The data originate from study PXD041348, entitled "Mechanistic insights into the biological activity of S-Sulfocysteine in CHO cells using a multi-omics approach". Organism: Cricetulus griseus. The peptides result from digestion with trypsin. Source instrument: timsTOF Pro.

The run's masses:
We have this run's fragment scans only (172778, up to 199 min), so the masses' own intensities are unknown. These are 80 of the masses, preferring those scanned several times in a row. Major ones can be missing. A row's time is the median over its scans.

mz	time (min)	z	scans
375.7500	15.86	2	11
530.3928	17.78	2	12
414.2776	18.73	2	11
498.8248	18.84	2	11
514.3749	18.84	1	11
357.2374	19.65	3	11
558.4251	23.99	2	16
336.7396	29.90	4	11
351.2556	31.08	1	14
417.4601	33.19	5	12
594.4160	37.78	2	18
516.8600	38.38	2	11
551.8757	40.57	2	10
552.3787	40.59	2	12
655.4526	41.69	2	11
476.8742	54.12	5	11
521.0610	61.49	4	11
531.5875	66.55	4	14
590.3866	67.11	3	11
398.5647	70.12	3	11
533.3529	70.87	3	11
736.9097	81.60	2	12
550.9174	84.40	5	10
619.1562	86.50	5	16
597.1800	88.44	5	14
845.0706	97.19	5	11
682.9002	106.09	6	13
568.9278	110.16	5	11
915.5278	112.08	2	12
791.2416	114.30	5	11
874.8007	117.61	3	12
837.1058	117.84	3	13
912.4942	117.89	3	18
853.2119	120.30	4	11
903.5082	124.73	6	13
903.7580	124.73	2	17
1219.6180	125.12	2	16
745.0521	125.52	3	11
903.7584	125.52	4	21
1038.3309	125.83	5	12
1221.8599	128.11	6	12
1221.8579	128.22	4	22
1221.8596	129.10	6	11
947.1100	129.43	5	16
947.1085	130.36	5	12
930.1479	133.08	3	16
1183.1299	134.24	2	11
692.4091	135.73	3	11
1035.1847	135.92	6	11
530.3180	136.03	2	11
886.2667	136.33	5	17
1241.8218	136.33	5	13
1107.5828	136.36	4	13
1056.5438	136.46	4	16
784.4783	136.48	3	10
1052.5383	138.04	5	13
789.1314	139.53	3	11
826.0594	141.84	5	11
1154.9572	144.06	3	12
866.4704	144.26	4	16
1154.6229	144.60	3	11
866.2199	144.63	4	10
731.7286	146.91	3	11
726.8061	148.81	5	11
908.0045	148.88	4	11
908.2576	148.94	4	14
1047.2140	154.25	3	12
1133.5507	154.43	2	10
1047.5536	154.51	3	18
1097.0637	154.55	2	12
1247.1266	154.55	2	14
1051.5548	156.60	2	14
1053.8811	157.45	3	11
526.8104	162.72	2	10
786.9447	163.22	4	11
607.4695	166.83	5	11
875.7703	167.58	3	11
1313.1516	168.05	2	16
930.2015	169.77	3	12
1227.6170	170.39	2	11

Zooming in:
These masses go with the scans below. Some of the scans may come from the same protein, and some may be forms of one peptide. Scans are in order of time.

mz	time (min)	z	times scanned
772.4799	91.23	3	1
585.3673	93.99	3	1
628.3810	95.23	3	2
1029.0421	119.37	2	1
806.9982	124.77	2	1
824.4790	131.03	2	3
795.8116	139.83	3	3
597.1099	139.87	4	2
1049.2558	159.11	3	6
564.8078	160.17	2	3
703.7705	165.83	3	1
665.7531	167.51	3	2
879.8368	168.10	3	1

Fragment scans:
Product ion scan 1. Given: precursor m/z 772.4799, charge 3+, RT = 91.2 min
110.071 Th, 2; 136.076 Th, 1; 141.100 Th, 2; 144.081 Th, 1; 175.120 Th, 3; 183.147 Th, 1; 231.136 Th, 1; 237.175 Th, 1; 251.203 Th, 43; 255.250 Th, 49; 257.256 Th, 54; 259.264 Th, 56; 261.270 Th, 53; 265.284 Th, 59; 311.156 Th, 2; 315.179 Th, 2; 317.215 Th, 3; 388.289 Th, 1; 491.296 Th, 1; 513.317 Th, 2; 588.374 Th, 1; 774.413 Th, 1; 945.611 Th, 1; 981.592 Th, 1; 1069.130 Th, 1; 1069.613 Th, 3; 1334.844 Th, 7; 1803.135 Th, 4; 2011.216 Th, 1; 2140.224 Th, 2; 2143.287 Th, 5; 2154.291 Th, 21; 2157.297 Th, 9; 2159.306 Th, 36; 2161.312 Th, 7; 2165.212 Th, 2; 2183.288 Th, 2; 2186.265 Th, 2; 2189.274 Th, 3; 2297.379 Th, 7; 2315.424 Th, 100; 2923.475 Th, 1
Peaks accounted for: immonium Y at 136.076; y1+ at 175.120; b3++ at 491.296; y4+ at 513.317; y5+ at 945.611; b3+ at 981.592; y8+ at 1334.844; b7+ at 1803.135; prec+ at 2315.424
Leading candidate: [+304.2071]-K[+304.2071]EDLYLK[+304.2071]PIQR - 90%
Source protein: Elongation factor 2 (EEF2, P09445)

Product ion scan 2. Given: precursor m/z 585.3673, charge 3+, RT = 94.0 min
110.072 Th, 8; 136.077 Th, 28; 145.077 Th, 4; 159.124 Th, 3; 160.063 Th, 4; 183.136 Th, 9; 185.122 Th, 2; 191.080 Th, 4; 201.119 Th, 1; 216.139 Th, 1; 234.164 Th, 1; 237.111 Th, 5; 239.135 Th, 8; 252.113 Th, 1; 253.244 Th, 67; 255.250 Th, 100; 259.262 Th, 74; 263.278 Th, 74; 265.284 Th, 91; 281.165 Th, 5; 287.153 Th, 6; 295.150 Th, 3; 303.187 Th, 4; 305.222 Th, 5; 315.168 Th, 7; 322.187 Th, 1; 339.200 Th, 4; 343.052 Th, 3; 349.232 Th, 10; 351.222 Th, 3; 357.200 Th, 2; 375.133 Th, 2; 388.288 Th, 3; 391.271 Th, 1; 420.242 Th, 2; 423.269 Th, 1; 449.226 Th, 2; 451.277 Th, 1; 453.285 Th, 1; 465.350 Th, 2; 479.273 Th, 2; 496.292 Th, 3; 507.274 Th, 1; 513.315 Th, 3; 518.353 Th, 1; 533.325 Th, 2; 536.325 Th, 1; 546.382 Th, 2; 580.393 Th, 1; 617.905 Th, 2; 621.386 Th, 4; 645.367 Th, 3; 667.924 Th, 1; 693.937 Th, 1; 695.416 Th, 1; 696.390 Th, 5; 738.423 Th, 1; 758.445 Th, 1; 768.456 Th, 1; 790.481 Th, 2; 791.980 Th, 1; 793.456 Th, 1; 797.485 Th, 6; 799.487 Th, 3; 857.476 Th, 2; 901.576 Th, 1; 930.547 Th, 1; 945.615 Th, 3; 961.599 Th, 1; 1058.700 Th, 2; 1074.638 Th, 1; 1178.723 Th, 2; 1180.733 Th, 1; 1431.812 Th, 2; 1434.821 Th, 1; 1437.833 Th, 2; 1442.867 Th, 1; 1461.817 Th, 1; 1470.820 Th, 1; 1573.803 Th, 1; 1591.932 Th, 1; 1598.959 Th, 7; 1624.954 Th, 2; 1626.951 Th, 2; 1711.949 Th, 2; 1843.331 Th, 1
Peaks accounted for: immonium Y at 136.077; b1+ at 420.242; y4-NH3+ at 496.292; y4+ at 513.315; b2+ at 533.325; b5++ at 621.386; y8++ at 667.924; b3+ at 696.390; b8++ at 790.481; y5+ at 945.615; y6+ at 1058.700
Leading candidate: [+304.2071]-DLYLK[+304.2071]PIQR - 65%; none of these - 35%
Source protein: Elongation factor 2 (EEF2, P09445), if the peptide is right

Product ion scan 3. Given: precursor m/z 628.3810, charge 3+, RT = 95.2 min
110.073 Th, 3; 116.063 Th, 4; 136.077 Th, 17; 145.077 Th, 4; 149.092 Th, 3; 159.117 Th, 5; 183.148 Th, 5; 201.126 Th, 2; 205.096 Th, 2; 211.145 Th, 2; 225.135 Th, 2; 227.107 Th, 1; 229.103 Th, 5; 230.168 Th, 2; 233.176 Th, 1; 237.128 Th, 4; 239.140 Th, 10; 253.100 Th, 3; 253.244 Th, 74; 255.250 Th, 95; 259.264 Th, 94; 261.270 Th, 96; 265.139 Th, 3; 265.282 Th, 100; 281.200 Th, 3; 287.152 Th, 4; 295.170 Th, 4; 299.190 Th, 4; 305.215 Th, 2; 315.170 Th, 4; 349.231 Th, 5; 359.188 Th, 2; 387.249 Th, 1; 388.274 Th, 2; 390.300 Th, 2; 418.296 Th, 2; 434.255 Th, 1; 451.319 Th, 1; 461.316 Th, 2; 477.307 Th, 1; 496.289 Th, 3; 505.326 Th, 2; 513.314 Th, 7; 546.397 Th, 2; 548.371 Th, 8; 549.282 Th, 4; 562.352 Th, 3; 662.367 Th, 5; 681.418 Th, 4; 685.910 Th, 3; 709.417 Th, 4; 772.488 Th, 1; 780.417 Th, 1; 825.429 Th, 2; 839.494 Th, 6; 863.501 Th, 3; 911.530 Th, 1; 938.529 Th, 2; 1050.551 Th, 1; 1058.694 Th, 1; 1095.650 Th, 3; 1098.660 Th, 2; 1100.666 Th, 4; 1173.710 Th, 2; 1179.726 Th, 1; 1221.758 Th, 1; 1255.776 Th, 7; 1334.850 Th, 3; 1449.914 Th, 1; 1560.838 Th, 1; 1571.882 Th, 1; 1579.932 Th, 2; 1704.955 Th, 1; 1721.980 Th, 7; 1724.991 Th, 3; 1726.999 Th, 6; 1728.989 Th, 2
Compared with scan 1, the neutral mass is about 432.30 Da lighter. The peaks in common include scan 1's y4+ and y8+. Shifted by that mass: that scan's b3+ to 549.282 (b2+ here).
Peaks accounted for: immonium Y at 136.077; cleaved tag at 305.215; b1+ at 434.255; y4-NH3+ at 496.289; y4+ at 513.314; b2+ at 549.282; b3+ at 662.367; b6++ at 685.910; b4+ at 825.429; y6+ at 1058.694; y7+ at 1221.758; y8+ at 1334.850
Leading candidate: [+304.2071]-EDLYLK[+304.2071]PIQR - 90%
Source protein: Elongation factor 2 (EEF2, P09445)

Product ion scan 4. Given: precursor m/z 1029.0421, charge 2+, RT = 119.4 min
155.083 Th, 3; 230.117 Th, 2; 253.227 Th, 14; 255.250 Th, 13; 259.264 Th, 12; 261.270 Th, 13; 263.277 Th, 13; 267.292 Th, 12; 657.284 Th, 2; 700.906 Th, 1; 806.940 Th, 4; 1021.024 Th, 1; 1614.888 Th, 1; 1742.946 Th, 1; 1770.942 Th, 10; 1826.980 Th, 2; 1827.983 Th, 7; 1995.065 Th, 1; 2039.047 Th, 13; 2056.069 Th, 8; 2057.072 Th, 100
Peaks accounted for: y2+ at 230.117; y7+ at 657.284; b6++ at 700.906; b8++ at 806.940; a10+ at 1742.946; b10+ at 1770.942; b11+ at 1827.983; prec+ at 2057.072
Leading candidate: [+304.2071]-K[+304.2071]IWC[+57.0215]FGPDGTGPN - 85%; none of these - 15%
Source protein: Elongation factor 2 (EEF2, P09445)

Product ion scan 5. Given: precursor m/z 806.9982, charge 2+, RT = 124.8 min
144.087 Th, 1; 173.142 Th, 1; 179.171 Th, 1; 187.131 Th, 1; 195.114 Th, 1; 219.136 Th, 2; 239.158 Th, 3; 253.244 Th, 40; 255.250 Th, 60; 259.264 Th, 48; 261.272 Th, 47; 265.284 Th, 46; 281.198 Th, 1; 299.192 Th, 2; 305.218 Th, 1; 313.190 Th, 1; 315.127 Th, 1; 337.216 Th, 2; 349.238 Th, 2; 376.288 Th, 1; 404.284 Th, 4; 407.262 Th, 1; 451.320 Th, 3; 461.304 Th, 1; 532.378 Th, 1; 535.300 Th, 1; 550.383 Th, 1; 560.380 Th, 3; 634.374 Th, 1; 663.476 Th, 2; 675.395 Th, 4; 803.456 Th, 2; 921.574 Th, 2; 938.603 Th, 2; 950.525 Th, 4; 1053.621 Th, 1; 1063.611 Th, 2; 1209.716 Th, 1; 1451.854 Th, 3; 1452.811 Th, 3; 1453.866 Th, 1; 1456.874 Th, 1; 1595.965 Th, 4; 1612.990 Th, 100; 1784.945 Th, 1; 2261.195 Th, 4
Peaks accounted for: a1+ at 376.288; b1+ at 404.284; y1+ at 451.320; b2+ at 461.304; a3+ at 532.378; y2+ at 550.383; b3+ at 560.380; y3+ at 663.476; b4+ at 675.395; b5+ at 803.456; y5-NH3+ at 921.574; y5+ at 938.603; b6+ at 950.525; y6+ at 1053.621; b7+ at 1063.611; y8+ at 1209.716; prec+ at 1612.990
Leading candidate: [+304.2071]-VGVDQFLVK[+304.2071] - 90%
Source protein: Elongation factor 2 (EEF2, P09445)

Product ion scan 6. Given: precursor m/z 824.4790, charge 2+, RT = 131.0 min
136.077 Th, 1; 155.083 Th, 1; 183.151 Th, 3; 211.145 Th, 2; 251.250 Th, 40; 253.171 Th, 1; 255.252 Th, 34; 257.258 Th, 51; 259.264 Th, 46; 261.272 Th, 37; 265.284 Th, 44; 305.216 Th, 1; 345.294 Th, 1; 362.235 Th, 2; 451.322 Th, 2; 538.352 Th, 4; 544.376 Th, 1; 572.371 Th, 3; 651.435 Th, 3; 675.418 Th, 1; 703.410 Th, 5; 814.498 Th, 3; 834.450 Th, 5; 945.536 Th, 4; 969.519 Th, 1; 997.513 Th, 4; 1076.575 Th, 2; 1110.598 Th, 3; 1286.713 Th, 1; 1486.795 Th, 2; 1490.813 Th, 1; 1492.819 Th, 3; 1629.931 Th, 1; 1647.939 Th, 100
Peaks accounted for: immonium Y at 136.077; cleaved tag at 305.216; b1+ at 362.235; y1+ at 451.322; y2+ at 538.352; a3+ at 544.376; b3+ at 572.371; y3+ at 651.435; a4+ at 675.418; b4+ at 703.410; y4+ at 814.498; b5+ at 834.450; y5+ at 945.536; a6+ at 969.519; b6+ at 997.513; y6+ at 1076.575; b7+ at 1110.598; y8+ at 1286.713; prec+ at 1647.939
Leading candidate: [+304.2071]-GPLMMYISK[+304.2071] - 90%
Source protein: Elongation factor 2 (EEF2, P09445)

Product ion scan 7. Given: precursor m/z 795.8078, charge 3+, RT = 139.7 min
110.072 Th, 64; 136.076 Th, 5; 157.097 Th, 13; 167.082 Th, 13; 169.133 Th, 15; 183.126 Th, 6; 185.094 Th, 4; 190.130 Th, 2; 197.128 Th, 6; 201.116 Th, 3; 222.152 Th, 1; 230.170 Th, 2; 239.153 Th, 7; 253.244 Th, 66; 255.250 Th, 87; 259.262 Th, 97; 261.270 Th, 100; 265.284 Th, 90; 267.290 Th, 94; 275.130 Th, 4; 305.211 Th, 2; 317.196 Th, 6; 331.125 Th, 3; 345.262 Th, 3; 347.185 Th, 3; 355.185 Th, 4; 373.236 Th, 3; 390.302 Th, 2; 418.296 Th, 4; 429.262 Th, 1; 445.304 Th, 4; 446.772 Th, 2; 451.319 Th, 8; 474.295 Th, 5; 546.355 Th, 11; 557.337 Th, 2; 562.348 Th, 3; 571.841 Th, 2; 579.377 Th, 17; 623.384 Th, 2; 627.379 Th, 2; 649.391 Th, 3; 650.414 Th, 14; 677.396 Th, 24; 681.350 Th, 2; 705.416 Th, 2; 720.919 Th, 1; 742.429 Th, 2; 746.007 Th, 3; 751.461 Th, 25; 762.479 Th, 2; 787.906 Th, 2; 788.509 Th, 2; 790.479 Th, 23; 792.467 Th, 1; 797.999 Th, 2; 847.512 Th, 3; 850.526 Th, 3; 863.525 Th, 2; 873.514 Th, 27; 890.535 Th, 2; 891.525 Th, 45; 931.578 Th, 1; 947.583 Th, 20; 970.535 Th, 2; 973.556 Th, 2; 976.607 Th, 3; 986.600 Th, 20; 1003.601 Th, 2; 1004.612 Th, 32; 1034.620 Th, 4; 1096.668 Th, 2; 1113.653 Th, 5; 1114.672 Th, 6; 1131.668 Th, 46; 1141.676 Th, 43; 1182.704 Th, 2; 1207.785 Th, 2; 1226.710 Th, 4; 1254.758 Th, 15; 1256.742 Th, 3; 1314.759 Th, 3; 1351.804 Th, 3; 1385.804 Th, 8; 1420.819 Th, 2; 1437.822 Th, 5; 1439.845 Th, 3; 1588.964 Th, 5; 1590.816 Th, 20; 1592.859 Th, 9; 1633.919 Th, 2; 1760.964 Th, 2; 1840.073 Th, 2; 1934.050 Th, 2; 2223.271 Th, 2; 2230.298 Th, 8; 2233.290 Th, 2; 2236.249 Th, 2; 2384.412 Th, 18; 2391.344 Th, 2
Peaks accounted for: immonium H at 110.072; cleaved tag at 305.211; y3-NH3++ at 317.196; a1+ at 390.302; b1+ at 418.296; y1+ at 451.319; y6++ at 474.295; b2+ at 546.355; y8-H2O++ at 557.337; y2-NH3+ at 562.348; y2+ at 579.377; y3+ at 650.414; b3+ at 677.396; y4+ at 751.461; b4+ at 790.479; y5+ at 850.526; b5-H2O+ at 873.514; b5+ at 891.525; y6+ at 947.583; b6-H2O+ at 986.600; b6+ at 1004.612; y7+ at 1034.620; y8-H2O+ at 1113.653; y8+ at 1131.668; b7+ at 1141.676; b8+ at 1254.758; b9+ at 1351.804; b10-H2O+ at 1420.819; y14+ at 1840.073
Leading candidate: [+304.2071]-LQMITIHLPSPVTAQK[+304.2071] - 99%
Source protein: Elongation factor 2 (EEF2, P09445)

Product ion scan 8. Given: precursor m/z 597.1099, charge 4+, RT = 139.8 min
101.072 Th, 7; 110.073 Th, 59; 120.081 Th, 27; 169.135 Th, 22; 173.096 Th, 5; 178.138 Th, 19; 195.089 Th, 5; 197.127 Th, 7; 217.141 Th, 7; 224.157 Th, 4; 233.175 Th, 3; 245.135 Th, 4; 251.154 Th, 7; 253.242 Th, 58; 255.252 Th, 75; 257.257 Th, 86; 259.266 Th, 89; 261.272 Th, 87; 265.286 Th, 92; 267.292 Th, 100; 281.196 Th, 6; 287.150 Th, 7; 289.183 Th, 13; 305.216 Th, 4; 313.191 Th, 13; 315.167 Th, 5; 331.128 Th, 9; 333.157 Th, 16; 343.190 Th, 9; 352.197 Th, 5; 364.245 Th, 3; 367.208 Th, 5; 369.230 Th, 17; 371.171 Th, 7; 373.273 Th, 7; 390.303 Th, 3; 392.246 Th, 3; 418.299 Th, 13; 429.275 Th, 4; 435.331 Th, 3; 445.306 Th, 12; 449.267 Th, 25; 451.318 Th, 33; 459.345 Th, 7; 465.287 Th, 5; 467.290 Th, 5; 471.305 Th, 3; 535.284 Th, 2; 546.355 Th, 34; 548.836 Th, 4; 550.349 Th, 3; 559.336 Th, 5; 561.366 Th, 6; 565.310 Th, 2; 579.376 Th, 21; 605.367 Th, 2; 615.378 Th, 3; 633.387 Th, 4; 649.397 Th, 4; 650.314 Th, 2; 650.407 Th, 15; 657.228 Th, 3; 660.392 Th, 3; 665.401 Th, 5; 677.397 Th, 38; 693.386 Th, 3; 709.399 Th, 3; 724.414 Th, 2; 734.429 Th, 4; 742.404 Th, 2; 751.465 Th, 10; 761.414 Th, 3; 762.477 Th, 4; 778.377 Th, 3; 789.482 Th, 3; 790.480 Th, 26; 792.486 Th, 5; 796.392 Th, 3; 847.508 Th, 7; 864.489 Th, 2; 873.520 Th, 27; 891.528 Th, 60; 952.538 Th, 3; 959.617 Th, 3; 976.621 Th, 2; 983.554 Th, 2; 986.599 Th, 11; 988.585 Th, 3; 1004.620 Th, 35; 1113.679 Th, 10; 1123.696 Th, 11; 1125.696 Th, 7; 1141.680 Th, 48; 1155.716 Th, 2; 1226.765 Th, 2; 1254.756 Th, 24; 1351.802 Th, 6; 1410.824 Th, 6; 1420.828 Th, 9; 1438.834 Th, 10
The same neutral mass as scan 7, at another charge and at about the same time. The peaks in common include that scan's b6+, b7+, b8+, b9+, y1+, y2+, y3+ and y4+.
Peaks accounted for: immonium Q at 101.072; immonium H at 110.073; cleaved tag at 305.216; internal TIH at 352.197; a1+ at 390.303; b1+ at 418.299; y1+ at 451.318; y6-H2O++ at 465.287; b2+ at 546.355; y2-H2O+ at 561.366; y2+ at 579.376; y3-NH3+ at 633.387; a3+ at 649.397; y3+ at 650.407; b3+ at 677.397; y4-NH3+ at 734.429; y4+ at 751.465; y12-H2O++ at 789.482; b4+ at 790.480; b5-H2O+ at 873.520; b5+ at 891.528; a6+ at 976.621; b6-H2O+ at 986.599; b6+ at 1004.620; a7+ at 1113.679; b7+ at 1141.680; a8+ at 1226.765; b8+ at 1254.756; b9+ at 1351.802; b10-H2O+ at 1420.828; b10+ at 1438.834
Leading candidate: [+304.2071]-LQMITIHLPSPVTAQK[+304.2071] - 99%
Source protein: Elongation factor 2 (EEF2, P09445)

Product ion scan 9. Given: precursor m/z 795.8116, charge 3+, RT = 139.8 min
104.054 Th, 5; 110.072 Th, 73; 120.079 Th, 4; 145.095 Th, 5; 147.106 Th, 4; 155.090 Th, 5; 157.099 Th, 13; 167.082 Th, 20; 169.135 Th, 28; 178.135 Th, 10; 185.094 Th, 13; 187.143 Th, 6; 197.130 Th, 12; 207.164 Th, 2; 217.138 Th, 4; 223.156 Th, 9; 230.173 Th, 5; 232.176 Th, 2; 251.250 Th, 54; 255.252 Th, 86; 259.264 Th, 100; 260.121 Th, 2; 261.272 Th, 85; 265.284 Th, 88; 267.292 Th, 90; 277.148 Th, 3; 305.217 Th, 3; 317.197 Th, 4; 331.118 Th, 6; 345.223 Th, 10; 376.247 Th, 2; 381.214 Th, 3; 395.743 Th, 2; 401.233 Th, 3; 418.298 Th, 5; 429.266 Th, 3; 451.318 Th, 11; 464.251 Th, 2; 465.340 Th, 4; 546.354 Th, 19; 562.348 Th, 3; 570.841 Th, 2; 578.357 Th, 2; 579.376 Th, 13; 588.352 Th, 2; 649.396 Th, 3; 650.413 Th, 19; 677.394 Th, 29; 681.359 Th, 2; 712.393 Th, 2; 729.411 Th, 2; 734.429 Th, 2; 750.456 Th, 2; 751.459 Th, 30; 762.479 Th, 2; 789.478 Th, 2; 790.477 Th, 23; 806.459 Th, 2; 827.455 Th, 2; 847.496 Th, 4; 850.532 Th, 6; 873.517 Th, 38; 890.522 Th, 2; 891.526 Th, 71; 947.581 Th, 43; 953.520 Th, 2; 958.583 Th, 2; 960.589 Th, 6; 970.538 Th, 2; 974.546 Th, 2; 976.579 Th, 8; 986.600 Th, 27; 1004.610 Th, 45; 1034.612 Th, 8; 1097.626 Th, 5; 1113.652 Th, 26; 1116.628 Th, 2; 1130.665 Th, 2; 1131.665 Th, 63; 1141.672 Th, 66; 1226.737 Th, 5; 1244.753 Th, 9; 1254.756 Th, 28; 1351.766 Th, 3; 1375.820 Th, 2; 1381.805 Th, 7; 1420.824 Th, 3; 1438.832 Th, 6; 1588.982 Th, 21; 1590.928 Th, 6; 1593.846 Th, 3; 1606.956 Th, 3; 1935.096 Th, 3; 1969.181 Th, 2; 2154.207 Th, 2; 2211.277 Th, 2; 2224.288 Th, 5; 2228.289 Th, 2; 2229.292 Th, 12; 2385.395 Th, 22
Same neutral mass as scan 8, at another charge and at about the same time. The peaks in common include that scan's b6+, b7+, b8+, b10+, y1+, y2+, y3+ and y4+.
Peaks accounted for: immonium M at 104.054; immonium H at 110.072; y3-NH3++ at 317.197; internal PSPV at 381.214; b1+ at 418.298; y1+ at 451.318; b2+ at 546.354; y2-NH3+ at 562.348; y2+ at 579.376; a3+ at 649.396; y3+ at 650.413; b3+ at 677.394; y4-NH3+ at 734.429; y4+ at 751.459; a4+ at 762.479; b4+ at 790.477; y5+ at 850.532; b5-H2O+ at 873.517; b5+ at 891.526; y6+ at 947.581; b6-H2O+ at 986.600; b6+ at 1004.610; y7+ at 1034.612; y8-H2O+ at 1113.652; y8+ at 1131.665; b7+ at 1141.672; y9-H2O+ at 1226.737; y9+ at 1244.753; b8+ at 1254.756; y10+ at 1381.805; b10-H2O+ at 1420.824; b10+ at 1438.832; b15+ at 1935.096; prec+ at 2385.395
Leading candidate: [+304.2071]-LQMITIHLPSPVTAQK[+304.2071] - 99%
Source protein: Elongation factor 2 (EEF2, P09445)

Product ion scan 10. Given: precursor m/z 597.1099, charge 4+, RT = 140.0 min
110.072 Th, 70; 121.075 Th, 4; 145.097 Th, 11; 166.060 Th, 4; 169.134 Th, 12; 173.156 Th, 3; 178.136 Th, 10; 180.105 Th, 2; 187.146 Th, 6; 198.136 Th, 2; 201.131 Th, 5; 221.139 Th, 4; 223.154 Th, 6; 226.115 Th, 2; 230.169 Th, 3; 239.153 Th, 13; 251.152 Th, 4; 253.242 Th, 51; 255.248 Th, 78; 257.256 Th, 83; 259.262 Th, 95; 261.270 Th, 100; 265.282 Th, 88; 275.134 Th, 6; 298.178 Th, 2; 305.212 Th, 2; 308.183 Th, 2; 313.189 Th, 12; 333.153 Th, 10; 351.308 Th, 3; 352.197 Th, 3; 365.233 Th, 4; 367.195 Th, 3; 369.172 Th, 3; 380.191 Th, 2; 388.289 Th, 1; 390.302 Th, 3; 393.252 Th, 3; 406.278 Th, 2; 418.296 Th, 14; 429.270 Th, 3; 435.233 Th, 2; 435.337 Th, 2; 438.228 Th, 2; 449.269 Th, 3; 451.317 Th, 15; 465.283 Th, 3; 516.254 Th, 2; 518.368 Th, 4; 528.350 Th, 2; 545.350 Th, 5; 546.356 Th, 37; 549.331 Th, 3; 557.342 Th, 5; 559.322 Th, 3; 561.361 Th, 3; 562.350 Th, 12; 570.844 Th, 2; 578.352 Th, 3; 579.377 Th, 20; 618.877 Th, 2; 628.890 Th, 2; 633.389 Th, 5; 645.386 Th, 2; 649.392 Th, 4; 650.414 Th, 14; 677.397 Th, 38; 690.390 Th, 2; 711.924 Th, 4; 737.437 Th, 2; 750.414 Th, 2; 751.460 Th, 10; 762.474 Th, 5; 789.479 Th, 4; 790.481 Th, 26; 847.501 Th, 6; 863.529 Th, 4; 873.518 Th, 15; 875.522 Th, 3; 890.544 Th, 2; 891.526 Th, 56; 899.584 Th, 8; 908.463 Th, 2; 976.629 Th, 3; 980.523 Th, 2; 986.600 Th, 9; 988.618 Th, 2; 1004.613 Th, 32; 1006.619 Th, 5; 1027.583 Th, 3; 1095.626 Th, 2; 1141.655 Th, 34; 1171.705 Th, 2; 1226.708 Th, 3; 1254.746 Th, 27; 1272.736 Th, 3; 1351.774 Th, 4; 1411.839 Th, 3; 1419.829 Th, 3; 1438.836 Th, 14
Same precursor as scan 8 and at about the same time. Recurring here: scan 8's b6+, b7+, b8+, b10+, y1+, y2+, y3+ and y4+.
Peaks accounted for: immonium H at 110.072; cleaved tag at 305.212; internal TIH at 352.197; a1+ at 390.302; b1+ at 418.296; internal HLPS at 435.233; y1+ at 451.317; y6-H2O++ at 465.283; a2+ at 518.368; b2-H2O+ at 528.350; b2+ at 546.356; y2-NH3+ at 562.350; y2+ at 579.377; b8-H2O++ at 618.877; y3-NH3+ at 633.389; a3+ at 649.392; y3+ at 650.414; b3+ at 677.397; y4+ at 751.460; y12-H2O++ at 789.479; b4+ at 790.481; a5+ at 863.529; b5-H2O+ at 873.518; b5+ at 891.526; b6-H2O+ at 986.600; b6+ at 1004.613; b7+ at 1141.655; b8+ at 1254.746; b10+ at 1438.836
Leading candidate: [+304.2071]-LQMITIHLPSPVTAQK[+304.2071] - 99%
Source protein: Elongation factor 2 (EEF2, P09445)

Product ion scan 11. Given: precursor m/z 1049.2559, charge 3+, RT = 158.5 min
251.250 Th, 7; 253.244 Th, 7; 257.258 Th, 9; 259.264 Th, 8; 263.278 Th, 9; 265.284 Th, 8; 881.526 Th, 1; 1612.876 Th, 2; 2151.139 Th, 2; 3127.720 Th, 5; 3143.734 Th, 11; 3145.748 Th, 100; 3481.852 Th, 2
Peaks accounted for: y5+ at 881.526; b8+ at 1612.876; prec+ at 3145.748
Leading candidate: [+304.2071]-K[+304.2071]IWC[+57.0215]FGPDGTGPNILTDITK[+304.2071] - 60%; none of these - 40%
Source protein: Elongation factor 2 (EEF2, P09445), if the peptide is right

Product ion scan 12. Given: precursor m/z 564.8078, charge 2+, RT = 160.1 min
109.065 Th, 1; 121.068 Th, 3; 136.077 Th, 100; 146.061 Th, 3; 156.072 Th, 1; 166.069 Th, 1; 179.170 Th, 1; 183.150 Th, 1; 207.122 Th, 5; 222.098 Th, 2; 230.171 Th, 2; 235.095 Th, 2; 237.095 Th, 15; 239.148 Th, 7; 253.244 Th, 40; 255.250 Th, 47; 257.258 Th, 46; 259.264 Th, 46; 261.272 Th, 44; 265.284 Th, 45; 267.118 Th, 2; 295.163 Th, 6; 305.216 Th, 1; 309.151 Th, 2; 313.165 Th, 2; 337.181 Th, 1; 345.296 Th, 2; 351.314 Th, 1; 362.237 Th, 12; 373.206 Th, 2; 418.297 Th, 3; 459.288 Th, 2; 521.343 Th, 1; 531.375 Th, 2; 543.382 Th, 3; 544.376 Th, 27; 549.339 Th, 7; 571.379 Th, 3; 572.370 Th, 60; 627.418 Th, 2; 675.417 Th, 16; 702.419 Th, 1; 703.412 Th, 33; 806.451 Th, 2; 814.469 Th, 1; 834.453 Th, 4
Compared with scan 6, this peptide measures about 519.34 Da lighter. The peaks in common include scan 6's b1+, b3+, b4+ and b5+. Moved by the same mass: scan 6's y4+ to 295.163 (y2+ here).
Peaks accounted for: immonium Y at 136.077; y2+ at 295.163; cleaved tag at 305.216; b1+ at 362.237; b2+ at 459.288; a3+ at 544.376; b3+ at 572.370; a4+ at 675.417; b4+ at 703.412; b5+ at 834.453
Leading candidate: [+304.2071]-GPLMMYI - 90%
Source protein: Elongation factor 2 (EEF2, P09445)

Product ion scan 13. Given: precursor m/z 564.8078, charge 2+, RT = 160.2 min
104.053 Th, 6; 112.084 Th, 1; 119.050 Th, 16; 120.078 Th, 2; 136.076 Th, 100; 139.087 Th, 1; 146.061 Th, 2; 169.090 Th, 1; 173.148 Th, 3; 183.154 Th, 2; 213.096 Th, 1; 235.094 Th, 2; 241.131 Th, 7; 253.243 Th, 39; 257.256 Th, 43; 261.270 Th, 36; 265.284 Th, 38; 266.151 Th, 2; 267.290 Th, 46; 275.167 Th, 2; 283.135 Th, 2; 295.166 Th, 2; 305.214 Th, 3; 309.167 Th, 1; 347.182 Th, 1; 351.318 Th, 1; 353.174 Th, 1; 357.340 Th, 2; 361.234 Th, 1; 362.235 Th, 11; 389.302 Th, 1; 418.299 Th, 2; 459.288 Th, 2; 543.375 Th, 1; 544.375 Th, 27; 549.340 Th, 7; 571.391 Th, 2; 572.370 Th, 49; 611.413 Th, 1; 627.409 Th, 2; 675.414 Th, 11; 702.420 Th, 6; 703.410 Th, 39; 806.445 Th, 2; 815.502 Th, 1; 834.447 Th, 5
Same precursor as scan 12 and at about the same time. Shared peaks include that scan's b1+, b2+, b3+, b4+, b5+ and y2+.
Peaks accounted for: immonium M at 104.053; immonium Y at 136.076; y2+ at 295.166; cleaved tag at 305.214; b1+ at 362.235; b2+ at 459.288; a3+ at 544.375; b3+ at 572.370; a4+ at 675.414; b4+ at 703.410; b5+ at 834.447
Leading candidate: [+304.2071]-GPLMMYI - 90%
Source protein: Elongation factor 2 (EEF2, P09445)

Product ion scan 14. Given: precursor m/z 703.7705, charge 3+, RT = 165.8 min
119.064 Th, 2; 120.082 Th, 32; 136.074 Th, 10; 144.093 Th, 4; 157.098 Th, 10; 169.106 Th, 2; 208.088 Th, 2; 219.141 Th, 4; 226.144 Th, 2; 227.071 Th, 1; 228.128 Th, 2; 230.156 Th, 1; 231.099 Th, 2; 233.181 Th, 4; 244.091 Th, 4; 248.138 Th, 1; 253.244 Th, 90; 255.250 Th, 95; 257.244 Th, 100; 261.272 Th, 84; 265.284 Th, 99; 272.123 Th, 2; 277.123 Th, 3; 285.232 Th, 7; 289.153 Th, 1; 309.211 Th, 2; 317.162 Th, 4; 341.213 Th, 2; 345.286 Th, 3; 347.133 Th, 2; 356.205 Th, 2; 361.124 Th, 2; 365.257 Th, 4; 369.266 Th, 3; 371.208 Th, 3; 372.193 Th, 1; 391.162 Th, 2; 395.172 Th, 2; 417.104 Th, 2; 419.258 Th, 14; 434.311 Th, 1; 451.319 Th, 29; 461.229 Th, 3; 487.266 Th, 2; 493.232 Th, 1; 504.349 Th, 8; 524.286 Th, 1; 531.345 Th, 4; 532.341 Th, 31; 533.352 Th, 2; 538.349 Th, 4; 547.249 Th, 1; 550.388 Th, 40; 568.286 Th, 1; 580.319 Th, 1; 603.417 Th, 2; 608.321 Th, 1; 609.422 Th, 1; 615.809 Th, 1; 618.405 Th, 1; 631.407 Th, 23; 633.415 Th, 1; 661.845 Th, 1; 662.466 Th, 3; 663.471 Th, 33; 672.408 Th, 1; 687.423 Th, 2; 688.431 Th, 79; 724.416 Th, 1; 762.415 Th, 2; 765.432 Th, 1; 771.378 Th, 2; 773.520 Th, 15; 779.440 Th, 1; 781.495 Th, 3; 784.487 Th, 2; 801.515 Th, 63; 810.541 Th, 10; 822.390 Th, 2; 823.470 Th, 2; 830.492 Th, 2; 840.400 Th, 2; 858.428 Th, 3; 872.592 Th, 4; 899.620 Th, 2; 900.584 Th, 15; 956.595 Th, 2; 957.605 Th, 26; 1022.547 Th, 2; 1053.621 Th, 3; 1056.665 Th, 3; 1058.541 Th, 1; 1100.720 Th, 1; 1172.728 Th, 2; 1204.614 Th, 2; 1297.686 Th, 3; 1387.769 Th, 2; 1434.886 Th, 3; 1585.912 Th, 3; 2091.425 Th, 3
Compared with scan 5, this peptide measures about 496.31 Da heavier. Shared peaks include scan 5's y1+, y2+, y3+ and y6+. Moved by the same mass: that scan's b1+ to 900.584 (b6+ here), b2+ to 957.605 (b7+ here), b3+ to 1056.665 (b8+ here).
Peaks accounted for: immonium F at 120.082; internal GVD at 272.123; internal DQF at 391.162; b1+ at 419.258; y1+ at 451.319; a2+ at 504.349; b2+ at 532.341; y2+ at 550.388; a3+ at 603.417; b3+ at 631.407; y3+ at 663.471; b4+ at 688.431; a5+ at 773.520; b5-NH3+ at 784.487; b5+ at 801.515; y4+ at 810.541; a6+ at 872.592; b6+ at 900.584; b7+ at 957.605; y6+ at 1053.621; b8+ at 1056.665
Leading candidate: [+304.2071]-NIVGLVGVDQFLVK[+304.2071] - 99%
Source protein: Elongation factor 2 (EEF2, P09445)

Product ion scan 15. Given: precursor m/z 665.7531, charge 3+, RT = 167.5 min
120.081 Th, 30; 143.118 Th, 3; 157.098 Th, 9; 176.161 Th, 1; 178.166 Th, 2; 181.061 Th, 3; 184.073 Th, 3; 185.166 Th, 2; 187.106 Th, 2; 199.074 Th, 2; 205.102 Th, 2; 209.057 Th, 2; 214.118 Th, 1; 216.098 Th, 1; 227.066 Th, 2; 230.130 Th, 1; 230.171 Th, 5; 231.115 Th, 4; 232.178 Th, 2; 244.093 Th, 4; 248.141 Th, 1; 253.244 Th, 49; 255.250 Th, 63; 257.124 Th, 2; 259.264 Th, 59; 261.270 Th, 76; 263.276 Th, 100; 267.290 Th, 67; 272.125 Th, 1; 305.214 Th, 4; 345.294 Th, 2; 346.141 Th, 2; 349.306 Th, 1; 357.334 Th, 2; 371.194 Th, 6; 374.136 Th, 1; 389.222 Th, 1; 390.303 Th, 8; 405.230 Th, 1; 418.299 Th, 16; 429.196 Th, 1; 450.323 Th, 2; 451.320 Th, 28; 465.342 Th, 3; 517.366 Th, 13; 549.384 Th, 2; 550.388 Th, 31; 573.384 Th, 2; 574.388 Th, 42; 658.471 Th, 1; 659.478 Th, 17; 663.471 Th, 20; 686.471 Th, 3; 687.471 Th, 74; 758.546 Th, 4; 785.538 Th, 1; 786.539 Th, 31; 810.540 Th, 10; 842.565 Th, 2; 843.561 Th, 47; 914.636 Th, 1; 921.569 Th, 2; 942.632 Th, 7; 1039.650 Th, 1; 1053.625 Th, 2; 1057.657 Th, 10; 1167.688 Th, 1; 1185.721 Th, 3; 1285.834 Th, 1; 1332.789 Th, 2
Relative to scan 14, this peptide measures about 114.05 Da lighter. Shared peaks include scan 14's y1+, y2+, y3+, y4+ and y6+. Moved by the same mass: that scan's b2+ to 418.299 (b1+ here), b3+ to 517.366 (b2+ here), b4+ to 574.388 (b3+ here), b5+ to 687.471 (b4+ here), b6+ to 786.539 (b5+ here).
Peaks accounted for: immonium F at 120.081; internal VG at 157.098; internal DQ-CO at 216.098; internal DQ at 244.093; internal GVD at 272.125; cleaved tag at 305.214; internal VGVD at 371.194; a1+ at 390.303; b1+ at 418.299; y1+ at 451.320; b2+ at 517.366; y2+ at 550.388; b3+ at 574.388; a4+ at 659.478; y3+ at 663.471; b4+ at 687.471; a5+ at 758.546; b5+ at 786.539; y4+ at 810.540; b6+ at 843.561; a7+ at 914.636; y5-NH3+ at 921.569; b7+ at 942.632; b8-H2O+ at 1039.650; y6+ at 1053.625; b8+ at 1057.657; b9+ at 1185.721; b10+ at 1332.789
Leading candidate: [+304.2071]-IVGLVGVDQFLVK[+304.2071] - 99%
Source protein: Elongation factor 2 (EEF2, P09445)

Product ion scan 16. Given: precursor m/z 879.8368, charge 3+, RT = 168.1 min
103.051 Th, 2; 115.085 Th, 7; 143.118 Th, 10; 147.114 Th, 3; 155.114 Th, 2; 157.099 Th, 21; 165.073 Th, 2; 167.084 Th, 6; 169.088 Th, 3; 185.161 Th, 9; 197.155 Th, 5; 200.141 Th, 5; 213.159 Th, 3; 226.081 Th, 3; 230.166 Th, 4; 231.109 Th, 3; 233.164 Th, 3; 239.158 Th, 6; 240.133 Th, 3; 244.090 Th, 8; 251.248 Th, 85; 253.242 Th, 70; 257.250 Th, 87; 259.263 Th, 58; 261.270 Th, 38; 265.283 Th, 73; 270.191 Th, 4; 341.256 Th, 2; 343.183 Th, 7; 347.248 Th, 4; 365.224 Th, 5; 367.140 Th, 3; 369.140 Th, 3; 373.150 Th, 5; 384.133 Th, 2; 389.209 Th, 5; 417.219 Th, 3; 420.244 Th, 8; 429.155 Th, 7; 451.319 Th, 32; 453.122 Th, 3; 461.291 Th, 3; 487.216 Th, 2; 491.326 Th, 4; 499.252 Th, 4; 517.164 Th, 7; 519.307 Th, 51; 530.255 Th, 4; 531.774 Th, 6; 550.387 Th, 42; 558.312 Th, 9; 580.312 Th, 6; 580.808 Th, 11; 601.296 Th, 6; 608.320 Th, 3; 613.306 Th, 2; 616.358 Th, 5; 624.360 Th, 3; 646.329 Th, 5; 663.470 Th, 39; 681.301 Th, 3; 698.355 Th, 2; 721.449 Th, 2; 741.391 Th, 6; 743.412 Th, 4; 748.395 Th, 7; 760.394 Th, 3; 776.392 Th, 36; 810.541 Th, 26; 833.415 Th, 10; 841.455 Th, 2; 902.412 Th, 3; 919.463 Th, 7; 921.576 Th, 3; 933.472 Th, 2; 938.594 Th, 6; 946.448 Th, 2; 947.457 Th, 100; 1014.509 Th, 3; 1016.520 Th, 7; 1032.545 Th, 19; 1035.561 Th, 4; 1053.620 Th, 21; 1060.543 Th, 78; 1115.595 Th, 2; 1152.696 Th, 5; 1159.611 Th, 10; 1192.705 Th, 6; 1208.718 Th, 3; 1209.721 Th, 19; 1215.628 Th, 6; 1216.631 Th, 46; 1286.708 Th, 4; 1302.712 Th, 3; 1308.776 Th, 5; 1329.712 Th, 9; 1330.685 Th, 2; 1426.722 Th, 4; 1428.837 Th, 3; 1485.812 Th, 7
Relative to scan 14, the neutral mass is about 528.20 Da heavier. The peaks in common include that scan's y1+, y2+, y3+, y4+ and y6+. Moved by the same mass: that scan's b1+ to 947.457 (b6+ here), b2+ to 1060.543 (b7+ here), b3+ to 1159.611 (b8+ here), b4+ to 1216.631 (b9+ here), b5+ to 1329.712 (b10+ here).
Peaks accounted for: internal IV at 213.159; b1+ at 420.244; internal PC[+57.0215]GN at 429.155; y1+ at 451.319; y5-NH3++ at 461.291; b2+ at 519.307; y2+ at 550.387; b3+ at 616.358; y3+ at 663.470; a4+ at 748.395; b4+ at 776.392; y4+ at 810.541; b5+ at 833.415; a6+ at 919.463; y5-NH3+ at 921.576; y5+ at 938.594; b6+ at 947.457; a7+ at 1032.545; y6+ at 1053.620; b7+ at 1060.543; y7+ at 1152.696; b8+ at 1159.611; y8-NH3+ at 1192.705; y8+ at 1209.721; b9+ at 1216.631; y9+ at 1308.776; b10+ at 1329.712; b12+ at 1485.812
Leading candidate: [+304.2071]-DVPC[+57.0215]GNIVGLVGVDQFLVK[+304.2071] - 99%
Source protein: Elongation factor 2 (EEF2, P09445)

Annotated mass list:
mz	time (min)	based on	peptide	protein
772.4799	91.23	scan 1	[+304.2071]-K[+304.2071]EDLYLK[+304.2071]PIQR	EEF2
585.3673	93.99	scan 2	[+304.2071]-DLYLK[+304.2071]PIQR (uncertain)	EEF2, if the peptide is right
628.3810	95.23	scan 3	[+304.2071]-EDLYLK[+304.2071]PIQR	EEF2
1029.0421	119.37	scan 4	[+304.2071]-K[+304.2071]IWC[+57.0215]FGPDGTGPN	EEF2
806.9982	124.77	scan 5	[+304.2071]-VGVDQFLVK[+304.2071]	EEF2
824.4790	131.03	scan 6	[+304.2071]-GPLMMYISK[+304.2071]	EEF2
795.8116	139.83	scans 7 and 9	[+304.2071]-LQMITIHLPSPVTAQK[+304.2071]	EEF2
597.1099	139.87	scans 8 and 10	[+304.2071]-LQMITIHLPSPVTAQK[+304.2071]	EEF2
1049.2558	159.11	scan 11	[+304.2071]-K[+304.2071]IWC[+57.0215]FGPDGTGPNILTDITK[+304.2071] (uncertain)	EEF2, if the peptide is right
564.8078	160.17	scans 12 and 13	[+304.2071]-GPLMMYI	EEF2
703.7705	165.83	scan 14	[+304.2071]-NIVGLVGVDQFLVK[+304.2071]	EEF2
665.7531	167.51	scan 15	[+304.2071]-IVGLVGVDQFLVK[+304.2071]	EEF2
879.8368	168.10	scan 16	[+304.2071]-DVPC[+57.0215]GNIVGLVGVDQFLVK[+304.2071]	EEF2

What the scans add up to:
- Scans 1, 3, 4, 5, 6, 7, 8, 9, 10, 12, 13, 14, 15 and 16: 10 peptides of Elongation factor 2 (EEF2, P09445). These scans cover residues 351-366, 392-400, 439-449, 463-481 and 648-660 of its 858 residues. Scans 2 and 11 may belong here too.